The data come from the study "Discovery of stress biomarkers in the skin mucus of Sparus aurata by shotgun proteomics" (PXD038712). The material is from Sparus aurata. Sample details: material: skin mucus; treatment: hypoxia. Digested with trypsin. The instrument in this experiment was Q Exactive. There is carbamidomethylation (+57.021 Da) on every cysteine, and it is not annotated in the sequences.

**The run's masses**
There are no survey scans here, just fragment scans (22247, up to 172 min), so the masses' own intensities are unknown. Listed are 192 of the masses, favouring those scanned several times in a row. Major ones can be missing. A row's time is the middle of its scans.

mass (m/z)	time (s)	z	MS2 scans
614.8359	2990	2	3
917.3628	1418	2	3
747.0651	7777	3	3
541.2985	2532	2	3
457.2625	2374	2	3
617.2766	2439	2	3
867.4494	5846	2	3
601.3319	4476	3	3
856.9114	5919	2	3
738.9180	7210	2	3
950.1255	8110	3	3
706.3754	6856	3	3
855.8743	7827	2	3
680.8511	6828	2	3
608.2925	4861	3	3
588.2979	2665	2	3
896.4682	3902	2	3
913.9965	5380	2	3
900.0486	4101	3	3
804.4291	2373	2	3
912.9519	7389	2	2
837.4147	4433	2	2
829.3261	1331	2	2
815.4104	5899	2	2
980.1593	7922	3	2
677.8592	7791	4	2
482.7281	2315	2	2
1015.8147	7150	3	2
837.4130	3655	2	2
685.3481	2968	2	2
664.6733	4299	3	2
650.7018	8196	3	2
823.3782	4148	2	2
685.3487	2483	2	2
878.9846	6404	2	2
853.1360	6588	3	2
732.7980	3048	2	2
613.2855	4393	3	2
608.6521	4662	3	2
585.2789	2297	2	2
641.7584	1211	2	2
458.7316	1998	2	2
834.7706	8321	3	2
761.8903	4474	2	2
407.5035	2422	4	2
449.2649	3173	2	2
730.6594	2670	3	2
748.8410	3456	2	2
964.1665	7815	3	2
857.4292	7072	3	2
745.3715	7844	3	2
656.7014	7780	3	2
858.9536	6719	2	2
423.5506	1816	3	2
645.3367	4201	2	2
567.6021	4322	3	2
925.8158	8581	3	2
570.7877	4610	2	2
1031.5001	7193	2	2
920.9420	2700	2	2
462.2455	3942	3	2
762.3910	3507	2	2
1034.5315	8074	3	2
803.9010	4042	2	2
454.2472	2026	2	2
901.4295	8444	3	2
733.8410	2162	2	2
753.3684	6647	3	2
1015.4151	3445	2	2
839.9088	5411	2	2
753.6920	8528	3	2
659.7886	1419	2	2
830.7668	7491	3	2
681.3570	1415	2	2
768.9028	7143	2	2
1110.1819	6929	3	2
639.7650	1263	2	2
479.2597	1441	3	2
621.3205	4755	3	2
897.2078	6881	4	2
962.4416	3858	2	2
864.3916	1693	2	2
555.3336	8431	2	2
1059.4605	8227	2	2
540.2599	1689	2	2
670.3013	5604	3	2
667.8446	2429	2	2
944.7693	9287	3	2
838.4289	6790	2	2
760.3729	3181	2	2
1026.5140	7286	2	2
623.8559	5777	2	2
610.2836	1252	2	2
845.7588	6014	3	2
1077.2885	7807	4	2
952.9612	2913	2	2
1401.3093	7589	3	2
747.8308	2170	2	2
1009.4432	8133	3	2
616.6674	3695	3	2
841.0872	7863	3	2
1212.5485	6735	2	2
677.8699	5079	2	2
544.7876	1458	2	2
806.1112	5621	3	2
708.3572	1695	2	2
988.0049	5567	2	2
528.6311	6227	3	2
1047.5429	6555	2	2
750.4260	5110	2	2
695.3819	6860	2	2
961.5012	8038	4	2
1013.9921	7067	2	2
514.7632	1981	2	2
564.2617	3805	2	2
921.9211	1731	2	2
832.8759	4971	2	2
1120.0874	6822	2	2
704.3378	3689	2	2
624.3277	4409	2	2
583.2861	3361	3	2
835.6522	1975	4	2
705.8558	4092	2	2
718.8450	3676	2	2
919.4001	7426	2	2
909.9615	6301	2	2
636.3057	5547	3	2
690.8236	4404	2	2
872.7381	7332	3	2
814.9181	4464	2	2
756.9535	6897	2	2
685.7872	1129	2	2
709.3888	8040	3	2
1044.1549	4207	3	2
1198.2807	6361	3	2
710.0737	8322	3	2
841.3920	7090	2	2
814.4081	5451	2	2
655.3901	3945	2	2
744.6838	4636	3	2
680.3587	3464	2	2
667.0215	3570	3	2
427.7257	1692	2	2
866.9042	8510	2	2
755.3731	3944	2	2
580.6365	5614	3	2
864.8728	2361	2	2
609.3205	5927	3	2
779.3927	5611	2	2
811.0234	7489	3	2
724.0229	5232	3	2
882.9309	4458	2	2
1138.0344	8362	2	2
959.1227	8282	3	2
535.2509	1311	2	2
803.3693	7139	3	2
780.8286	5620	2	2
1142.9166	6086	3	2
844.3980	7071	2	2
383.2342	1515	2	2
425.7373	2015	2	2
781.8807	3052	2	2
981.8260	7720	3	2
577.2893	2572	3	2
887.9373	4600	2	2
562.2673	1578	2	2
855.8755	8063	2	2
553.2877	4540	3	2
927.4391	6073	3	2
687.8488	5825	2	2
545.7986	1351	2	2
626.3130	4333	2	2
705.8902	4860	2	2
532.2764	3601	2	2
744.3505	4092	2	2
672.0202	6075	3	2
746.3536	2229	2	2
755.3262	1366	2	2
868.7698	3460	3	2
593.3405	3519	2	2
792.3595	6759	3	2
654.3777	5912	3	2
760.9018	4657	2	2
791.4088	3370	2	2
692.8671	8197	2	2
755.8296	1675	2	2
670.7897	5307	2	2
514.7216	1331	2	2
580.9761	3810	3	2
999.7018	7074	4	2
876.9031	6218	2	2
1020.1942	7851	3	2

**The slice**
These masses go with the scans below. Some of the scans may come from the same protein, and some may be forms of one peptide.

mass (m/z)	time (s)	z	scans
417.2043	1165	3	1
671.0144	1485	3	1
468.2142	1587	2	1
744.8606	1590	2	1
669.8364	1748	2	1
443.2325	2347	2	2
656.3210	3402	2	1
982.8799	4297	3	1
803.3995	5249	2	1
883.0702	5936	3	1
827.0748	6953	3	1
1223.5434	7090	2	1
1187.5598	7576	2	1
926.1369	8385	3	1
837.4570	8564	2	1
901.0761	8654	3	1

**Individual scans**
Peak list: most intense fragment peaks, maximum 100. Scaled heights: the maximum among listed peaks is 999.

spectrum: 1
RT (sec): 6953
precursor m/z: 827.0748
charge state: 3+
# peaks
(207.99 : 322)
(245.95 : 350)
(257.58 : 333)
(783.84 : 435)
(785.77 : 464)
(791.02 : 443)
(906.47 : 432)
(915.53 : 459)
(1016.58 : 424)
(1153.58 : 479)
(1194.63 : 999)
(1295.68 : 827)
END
Match: NFYNEHEELSSLTGTQVLELR, tentative, 60%
Fragment matches: y(8) = 915.53 | y(16)(2+) = 906.47 | y(9) = 1016.58

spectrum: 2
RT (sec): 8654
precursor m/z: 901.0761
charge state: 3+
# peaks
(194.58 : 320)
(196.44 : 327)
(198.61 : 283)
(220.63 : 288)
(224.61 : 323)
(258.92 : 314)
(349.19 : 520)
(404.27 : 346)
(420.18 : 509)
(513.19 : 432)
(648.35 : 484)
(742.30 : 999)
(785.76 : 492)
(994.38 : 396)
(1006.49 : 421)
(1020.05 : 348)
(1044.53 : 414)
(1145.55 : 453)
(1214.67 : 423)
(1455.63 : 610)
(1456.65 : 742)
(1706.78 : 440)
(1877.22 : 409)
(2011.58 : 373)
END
Match: QTPADDNPIFFPTDSEYDWLMAK, tentative, 60%
Fragment matches: b(7) = 742.30 | y(12) M+1 = 1456.65 | y(12) = 1455.63 | y(3) = 349.19 | y(5) = 648.35 | PADDN internal = 513.19

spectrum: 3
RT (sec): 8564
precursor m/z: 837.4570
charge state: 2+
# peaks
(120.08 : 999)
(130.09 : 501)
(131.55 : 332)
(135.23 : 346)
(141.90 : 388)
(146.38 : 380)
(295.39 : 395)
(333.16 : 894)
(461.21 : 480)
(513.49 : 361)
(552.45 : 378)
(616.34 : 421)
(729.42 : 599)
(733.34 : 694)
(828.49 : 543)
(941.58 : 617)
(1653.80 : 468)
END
Match: (ac)-MFGQQVLVLNQNIK, fairly confident, 90%
Fragment matches: immonium F = 120.08 | FGQ internal = 333.16 | b(6) = 733.34 | y(8) = 941.58 | y(6) = 729.42 | y(7) = 828.49 | y(1)-NH3 = 130.09 | FGQQ internal = 461.21 | y(5) = 616.34

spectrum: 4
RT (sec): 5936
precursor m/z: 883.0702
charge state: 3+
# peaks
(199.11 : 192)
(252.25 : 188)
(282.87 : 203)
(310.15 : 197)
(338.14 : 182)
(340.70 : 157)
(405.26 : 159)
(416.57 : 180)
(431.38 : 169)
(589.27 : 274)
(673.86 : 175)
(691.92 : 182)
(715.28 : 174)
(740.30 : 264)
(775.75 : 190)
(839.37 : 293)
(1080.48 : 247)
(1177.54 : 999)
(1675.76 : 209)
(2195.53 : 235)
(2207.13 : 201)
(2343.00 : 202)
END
Match: MGHGDEIVLADANFPTSSICACGPK, tentative, 60%
Fragment matches: y(11) = 1177.54 | b(8) = 839.37 | y(11)(2+) = 589.27 | b(7) = 740.30 | y(10) = 1080.48

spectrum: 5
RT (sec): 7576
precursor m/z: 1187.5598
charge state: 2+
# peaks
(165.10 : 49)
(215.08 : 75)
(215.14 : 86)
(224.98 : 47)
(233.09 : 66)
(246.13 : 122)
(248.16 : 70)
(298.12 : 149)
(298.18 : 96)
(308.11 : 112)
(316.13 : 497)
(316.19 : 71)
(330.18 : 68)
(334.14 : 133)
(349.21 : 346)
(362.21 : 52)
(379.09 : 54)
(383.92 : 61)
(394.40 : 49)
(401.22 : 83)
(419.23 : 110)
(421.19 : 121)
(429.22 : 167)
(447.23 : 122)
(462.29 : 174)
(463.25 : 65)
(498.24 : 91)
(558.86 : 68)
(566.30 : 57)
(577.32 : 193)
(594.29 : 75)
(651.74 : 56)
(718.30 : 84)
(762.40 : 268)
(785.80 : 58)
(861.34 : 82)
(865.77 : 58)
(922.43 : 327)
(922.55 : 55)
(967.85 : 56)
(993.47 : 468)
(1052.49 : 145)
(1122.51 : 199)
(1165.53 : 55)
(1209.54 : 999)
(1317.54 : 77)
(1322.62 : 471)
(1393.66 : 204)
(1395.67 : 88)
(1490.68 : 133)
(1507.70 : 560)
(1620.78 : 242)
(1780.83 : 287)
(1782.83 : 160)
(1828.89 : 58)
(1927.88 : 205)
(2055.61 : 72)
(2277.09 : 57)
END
Match: MTTLFCINALSEACGQDITTK, confident, 99%
Fragment matches: y(11) = 1209.54 | y(14) = 1507.70 | b(3)-H2O = 316.13 | y(12) = 1322.62 | y(9) = 993.47 | y(3) = 349.21 | y(8) = 922.43 | y(16) = 1780.83 | y(7) = 762.40 | y(15) = 1620.78 | y(17) = 1927.88 | y(13) = 1393.66 | y(10) = 1122.51 | y(5) = 577.32 | y(4) = 462.29 | b(4)-H2O = 429.22 | b(9) = 1052.49 | b(3) = 334.14 | y(14)-NH3 = 1490.68 | b(4) = 447.23 | LFC internal = 421.19 | FC internal = 308.11 | a(4) = 419.23 | TTL-H2O internal = 298.18 | TL internal = 215.14 | b(5) = 594.29 | b(2)-H2O = 215.08 | TTL internal = 316.19 | y(2) = 248.16 | b(2) = 233.09 | TTLF internal = 463.25 | a(5) = 566.30 | TLF internal = 362.21

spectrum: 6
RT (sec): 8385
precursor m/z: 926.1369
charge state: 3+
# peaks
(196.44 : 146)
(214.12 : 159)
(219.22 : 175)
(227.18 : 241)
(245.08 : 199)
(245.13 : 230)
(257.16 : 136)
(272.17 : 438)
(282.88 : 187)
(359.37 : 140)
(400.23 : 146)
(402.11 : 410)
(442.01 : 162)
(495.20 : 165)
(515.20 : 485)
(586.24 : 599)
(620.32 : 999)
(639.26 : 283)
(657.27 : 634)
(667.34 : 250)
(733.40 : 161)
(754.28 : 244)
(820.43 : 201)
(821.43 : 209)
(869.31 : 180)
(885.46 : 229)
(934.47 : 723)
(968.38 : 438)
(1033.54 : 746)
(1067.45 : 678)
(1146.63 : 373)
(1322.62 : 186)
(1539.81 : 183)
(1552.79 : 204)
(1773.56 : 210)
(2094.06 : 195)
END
Match: AILDSAGSAVQLECSQIVNSLGYQPR, fairly confident, 90%
Fragment matches: y(5) = 620.32 | y(9) = 1033.54 | y(8) = 934.47 | y(2) = 272.17 | y(10) = 1146.63 | b(10) = 885.46 | y(7) M+1 = 821.43 | y(7) = 820.43 | y(6) = 733.40 | y(3) = 400.23

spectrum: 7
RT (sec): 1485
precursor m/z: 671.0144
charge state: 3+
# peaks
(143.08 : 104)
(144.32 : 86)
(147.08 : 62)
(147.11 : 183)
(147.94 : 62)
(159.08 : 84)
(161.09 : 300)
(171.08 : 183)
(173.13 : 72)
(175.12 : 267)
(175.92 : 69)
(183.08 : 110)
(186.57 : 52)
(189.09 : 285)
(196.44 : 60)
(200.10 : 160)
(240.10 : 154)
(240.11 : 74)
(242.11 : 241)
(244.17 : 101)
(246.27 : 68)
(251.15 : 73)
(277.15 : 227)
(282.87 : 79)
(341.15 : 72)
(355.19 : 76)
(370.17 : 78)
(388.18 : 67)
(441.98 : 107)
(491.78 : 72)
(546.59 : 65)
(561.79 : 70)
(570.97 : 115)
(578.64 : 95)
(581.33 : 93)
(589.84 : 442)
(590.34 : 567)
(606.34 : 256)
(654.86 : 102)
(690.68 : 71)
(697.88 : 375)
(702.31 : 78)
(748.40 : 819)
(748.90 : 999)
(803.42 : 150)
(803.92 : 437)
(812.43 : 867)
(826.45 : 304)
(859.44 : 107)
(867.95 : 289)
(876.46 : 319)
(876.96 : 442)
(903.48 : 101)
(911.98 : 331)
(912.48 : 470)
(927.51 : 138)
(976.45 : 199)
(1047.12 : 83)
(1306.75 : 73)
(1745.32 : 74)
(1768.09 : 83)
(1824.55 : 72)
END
Match: TSAQQTSEPVRPNNNVIR, confident, 99%
Fragment matches: y(13)(2+) M+1 = 748.90 | y(14)(2+) = 812.43 | y(13)(2+) = 748.40 | y(10)(2+) M+1 = 590.34 | y(16)(2+) M+1 = 912.48 | y(10)(2+) = 589.84 | y(15)(2+) M+1 = 876.96 | y(14)-NH3(2+) = 803.92 | y(12)(2+) = 697.88 | y(16)(2+) = 911.98 | y(15)(2+) = 876.46 | y(7) = 826.45 | a(2) = 161.09 | y(15)-NH3(2+) = 867.95 | b(2) = 189.09 | y(1) = 175.12 | b(3)-H2O = 242.11 | b(2)-H2O = 171.08 | AQ internal = 200.10 | y(14)-H2O(2+) = 803.42 | y(10)-NH3(2+) = 581.33 | SA internal = 159.08 | b(4)-H2O = 370.17 | y(8)(2+) = 491.78 | b(4) = 388.18

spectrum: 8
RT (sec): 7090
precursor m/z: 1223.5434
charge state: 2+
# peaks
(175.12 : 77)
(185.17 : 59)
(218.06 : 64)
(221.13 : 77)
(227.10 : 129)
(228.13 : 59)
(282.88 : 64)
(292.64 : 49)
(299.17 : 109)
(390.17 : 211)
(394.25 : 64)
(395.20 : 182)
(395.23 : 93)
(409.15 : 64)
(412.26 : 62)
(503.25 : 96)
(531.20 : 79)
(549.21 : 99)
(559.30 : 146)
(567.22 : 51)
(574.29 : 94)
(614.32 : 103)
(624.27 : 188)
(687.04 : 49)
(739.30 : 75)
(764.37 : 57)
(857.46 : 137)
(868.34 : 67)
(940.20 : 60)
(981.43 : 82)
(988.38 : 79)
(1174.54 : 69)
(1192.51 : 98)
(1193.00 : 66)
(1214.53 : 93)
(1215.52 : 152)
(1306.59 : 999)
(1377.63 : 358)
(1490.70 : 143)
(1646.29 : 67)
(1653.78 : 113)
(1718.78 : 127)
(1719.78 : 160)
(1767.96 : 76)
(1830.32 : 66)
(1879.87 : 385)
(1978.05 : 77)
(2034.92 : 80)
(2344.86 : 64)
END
Match: TFCGTPEYLAPEVLEDNDYGR, confident, 99%
Fragment matches: y(11) = 1306.59 | y(16) = 1879.87 | y(12) = 1377.63 | PEY internal = 390.17 | y(5) = 624.27 | y(3) = 395.20 | y(13) = 1490.70 | PE internal = 227.10 | y(14) = 1653.78 | b(5)-H2O = 549.21 | y(10)-NH3 = 1192.51 | PEYL internal = 503.25 | PEYLA internal = 574.29 | y(8) = 981.43 | y(1) = 175.12 | a(2) = 221.13 | y(6) = 739.30 | y(7) = 868.34 | CG internal = 218.06 | b(3) = 409.15 | b(5) = 567.22

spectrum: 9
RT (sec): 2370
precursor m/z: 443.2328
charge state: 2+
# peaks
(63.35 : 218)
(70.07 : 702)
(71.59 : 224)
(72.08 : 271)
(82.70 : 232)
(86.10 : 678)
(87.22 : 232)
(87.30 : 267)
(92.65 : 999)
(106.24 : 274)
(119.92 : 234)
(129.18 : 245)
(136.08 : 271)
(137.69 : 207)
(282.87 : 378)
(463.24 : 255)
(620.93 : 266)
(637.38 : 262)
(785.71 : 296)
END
Match: HPEVFTR, tentative, 60%
Fragment matches: immonium P = 70.07 | immonium V = 72.08 | b(4) = 463.24

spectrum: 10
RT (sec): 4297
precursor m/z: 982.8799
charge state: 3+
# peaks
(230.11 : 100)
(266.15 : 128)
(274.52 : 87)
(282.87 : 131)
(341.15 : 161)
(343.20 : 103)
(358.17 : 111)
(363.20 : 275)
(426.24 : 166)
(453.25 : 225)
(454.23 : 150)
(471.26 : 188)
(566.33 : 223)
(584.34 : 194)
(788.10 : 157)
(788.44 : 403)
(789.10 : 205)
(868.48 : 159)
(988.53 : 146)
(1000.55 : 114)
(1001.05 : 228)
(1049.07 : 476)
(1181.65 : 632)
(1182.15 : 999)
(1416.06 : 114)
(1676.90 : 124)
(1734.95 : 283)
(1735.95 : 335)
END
Match: none found

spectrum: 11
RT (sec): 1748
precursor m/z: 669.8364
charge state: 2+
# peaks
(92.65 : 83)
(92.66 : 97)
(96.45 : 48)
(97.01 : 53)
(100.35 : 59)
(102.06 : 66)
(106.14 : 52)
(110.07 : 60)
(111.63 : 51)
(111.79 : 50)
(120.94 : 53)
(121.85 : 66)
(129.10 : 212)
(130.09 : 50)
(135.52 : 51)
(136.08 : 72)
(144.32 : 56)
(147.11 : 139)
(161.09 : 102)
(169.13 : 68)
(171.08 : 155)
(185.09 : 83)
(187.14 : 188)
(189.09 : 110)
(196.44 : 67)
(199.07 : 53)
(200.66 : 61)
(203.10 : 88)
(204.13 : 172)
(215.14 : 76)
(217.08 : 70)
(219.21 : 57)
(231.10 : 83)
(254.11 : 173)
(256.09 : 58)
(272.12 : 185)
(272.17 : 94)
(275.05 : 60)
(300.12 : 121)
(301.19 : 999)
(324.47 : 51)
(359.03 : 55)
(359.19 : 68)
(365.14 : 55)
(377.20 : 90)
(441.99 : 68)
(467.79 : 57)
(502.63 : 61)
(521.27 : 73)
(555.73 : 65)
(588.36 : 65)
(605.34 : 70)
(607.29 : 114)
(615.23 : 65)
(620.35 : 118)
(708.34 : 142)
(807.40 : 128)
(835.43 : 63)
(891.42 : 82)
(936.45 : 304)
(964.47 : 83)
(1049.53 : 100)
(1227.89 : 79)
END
Match: TSTIEVTTETEK, confident, 99%
Fragment matches: y(8) = 936.45 | y(1)-H2O = 129.10 | b(3)-H2O = 272.12 | b(2)-H2O = 171.08 | y(6) = 708.34 | y(1) = 147.11 | y(7) = 807.40 | y(5) = 607.29 | b(2) = 189.09 | a(2) = 161.09 | y(9) = 1049.53 | y(3) = 377.20 | y(3)-H2O = 359.19 | immonium E = 102.06

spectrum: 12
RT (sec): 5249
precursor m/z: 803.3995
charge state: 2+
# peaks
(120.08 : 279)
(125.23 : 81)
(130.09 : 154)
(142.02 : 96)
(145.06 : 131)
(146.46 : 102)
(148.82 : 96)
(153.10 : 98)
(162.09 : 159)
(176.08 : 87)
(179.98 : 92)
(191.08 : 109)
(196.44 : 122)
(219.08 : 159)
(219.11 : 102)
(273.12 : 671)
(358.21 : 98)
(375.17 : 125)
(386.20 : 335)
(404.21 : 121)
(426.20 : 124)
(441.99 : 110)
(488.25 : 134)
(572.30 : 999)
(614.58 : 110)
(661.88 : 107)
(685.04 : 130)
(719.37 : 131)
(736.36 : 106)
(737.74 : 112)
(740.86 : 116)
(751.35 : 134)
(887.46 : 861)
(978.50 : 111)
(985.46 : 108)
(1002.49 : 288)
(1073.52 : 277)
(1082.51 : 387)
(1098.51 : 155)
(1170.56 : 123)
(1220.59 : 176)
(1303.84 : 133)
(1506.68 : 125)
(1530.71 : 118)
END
Match: SGQLFADPAFPAEQK, confident, 99%
Fragment matches: y(5) = 572.30 | y(8) = 887.46 | b(3) = 273.12 | b(4) = 386.20 | y(9) = 1002.49 | immonium F = 120.08 | y(10) = 1073.52 | y(11) = 1220.59 | y(1)-NH3 = 130.09 | b(2) = 145.06 | y(6) = 719.37 | PAEQ internal = 426.20 | y(3) = 404.21 | y(9)-NH3 = 985.46 | FA internal = 219.11 | a(4) = 358.21

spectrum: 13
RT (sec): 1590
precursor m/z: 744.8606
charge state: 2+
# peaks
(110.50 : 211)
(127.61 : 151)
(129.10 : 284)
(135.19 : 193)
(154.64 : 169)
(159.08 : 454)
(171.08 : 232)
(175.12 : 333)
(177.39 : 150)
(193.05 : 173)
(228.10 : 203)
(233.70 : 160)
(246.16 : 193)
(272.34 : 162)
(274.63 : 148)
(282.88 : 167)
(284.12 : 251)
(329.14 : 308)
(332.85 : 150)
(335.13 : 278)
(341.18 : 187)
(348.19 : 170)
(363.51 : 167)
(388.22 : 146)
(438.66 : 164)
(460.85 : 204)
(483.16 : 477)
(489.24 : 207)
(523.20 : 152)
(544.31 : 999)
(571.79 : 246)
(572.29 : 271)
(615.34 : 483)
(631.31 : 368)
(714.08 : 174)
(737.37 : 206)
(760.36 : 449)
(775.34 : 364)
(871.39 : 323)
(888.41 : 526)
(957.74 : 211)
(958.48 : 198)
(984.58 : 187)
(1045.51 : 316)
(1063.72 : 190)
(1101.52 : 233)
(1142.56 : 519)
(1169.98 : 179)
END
Match: ASSTPSEDVAPVGGSK, fairly confident, 90%
Fragment matches: y(6) = 544.31 | y(12) = 1142.56 | y(7) = 615.34 | b(2) = 159.08 | y(11) = 1045.51 | b(4)-H2O = 329.14 | y(1)-H2O = 129.10 | y(12)(2+) M+1 = 572.29 | y(12)(2+) = 571.79 | b(3)-H2O = 228.10 | y(10) = 958.48 | y(4) = 348.19

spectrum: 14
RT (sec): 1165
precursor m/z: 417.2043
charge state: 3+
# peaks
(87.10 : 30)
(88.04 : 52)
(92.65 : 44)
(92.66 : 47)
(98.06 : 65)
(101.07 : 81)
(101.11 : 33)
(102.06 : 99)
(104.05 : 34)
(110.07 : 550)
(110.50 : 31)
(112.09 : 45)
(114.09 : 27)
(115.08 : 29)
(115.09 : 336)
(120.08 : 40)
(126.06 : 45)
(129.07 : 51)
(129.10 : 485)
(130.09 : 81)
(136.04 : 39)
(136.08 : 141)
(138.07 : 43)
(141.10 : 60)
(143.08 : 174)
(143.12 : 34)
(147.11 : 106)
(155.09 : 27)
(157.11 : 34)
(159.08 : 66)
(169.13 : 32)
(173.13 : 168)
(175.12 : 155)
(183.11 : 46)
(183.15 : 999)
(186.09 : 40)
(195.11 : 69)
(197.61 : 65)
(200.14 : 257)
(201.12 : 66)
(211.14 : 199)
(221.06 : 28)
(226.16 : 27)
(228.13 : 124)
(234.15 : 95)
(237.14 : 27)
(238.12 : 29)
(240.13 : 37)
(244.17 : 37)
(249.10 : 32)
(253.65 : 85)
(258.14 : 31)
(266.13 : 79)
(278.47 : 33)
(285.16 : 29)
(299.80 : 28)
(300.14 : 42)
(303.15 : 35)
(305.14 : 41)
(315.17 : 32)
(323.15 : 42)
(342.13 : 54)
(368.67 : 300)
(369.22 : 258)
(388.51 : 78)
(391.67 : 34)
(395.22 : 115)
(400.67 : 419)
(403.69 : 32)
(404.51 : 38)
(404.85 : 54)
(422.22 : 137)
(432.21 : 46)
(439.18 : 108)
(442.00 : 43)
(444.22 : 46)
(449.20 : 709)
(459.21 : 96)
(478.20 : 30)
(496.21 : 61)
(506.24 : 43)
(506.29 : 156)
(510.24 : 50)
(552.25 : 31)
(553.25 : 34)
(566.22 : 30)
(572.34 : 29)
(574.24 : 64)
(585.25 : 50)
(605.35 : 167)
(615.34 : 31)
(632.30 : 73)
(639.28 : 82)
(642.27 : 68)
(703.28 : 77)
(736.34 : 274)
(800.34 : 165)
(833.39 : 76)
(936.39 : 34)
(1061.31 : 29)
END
Match: AAPIPPEDHM(ox)R, confident, 99%
Fragment matches: y(7)(2+) = 449.20 | immonium H = 110.07 | y(6)(2+) = 400.67 | a(2) = 115.09 | y(6)-CH4SO(2+) = 368.67 | y(6)-CH4SO = 736.34 | b(2) = 143.08 | y(6) = 800.34 | y(1) = 175.12 | y(3)-CH4SO = 395.22 | PPED internal = 439.18 | immonium E = 102.06 | y(3) = 459.21 | y(5)-CH4SO = 639.28 | y(5) = 703.28 | y(7)-CH4SO = 833.39 | y(4) = 574.24 | PED internal = 342.13 | immonium D = 88.04 | y(4)-CH4SO = 510.24 | immonium R-NH3 = 112.09 | b(3) = 240.13 | immonium M = 104.05 | y(1)-H2O = 157.11 | y(6)-H2O(2+) = 391.67

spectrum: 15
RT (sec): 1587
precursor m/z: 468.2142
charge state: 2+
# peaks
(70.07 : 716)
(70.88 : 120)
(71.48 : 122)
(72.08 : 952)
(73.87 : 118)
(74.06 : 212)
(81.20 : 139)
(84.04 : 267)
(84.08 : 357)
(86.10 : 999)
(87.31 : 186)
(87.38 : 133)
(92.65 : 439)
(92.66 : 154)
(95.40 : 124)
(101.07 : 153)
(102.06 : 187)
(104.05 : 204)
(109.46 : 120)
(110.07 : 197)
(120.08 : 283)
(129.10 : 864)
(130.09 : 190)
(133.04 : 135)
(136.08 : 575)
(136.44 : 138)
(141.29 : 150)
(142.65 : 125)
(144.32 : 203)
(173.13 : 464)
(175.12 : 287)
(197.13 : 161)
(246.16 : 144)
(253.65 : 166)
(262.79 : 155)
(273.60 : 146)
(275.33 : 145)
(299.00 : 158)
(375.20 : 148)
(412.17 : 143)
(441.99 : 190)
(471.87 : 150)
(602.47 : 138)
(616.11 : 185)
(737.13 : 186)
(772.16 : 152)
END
Match: no confident match

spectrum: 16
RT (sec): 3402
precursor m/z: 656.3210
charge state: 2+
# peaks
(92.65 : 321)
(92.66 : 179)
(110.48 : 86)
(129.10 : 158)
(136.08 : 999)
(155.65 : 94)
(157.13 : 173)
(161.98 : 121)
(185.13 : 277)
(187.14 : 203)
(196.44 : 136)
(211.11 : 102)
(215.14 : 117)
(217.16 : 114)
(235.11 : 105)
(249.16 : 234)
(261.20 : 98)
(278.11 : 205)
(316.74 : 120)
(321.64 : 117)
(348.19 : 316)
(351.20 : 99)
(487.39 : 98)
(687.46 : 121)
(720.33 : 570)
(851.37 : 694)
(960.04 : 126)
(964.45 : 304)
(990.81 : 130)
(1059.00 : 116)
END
Match: ALYIMGGNTESR, fairly confident, 90%
Fragment matches: immonium Y = 136.08 | y(8) = 851.37 | y(7) = 720.33 | b(3) = 348.19 | y(9) = 964.45 | b(2) = 185.13 | a(2) = 157.13

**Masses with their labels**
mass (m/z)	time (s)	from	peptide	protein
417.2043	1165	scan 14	AAPIPPEDHM(ox)R	capn12
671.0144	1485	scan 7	TSAQQTSEPVRPNNNVIR	SZRD1
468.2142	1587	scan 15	unknown	-
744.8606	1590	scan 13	ASSTPSEDVAPVGGSK	GIGYF1
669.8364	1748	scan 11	TSTIEVTTETEK	svild
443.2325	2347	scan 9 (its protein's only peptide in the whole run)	HPEVFTR (uncertain)	AFG2A, if the peptide is right (rests on one peptide)
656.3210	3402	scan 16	ALYIMGGNTESR	Inosine-uridine preferring nucleoside hydrolase-like (A0A671UFI0)
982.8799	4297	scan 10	unknown	-
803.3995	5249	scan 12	SGQLFADPAFPAEQK	capn12
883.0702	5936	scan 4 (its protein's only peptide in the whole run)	MGHGDEIVLADANFPTSSICACGPK (uncertain)	FUOM, if the peptide is right (rests on one peptide)
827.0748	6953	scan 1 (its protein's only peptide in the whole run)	NFYNEHEELSSLTGTQVLELR (uncertain)	DDX42, if the peptide is right (rests on one peptide)
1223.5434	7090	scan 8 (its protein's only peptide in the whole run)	TFCGTPEYLAPEVLEDNDYGR	AKT1 (rests on one peptide)
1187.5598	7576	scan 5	MTTLFCINALSEACGQDITTK	PPP2R1B
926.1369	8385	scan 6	AILDSAGSAVQLECSQIVNSLGYQPR	Poly [ADP-ribose] polymerase (A0A671UDR1)
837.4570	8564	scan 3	(ac)-MFGQQVLVLNQNIK	CCT3
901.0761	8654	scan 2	QTPADDNPIFFPTDSEYDWLMAK (uncertain)	Lipoxygenase domain-containing protein (A0A671X1L3), if the peptide is right

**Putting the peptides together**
- Scans 12 and 14: 2 peptides of Calpain 12 (capn12, A0A671VZW4). These scans cover residues 43-57 and 562-572 of its 733 residues.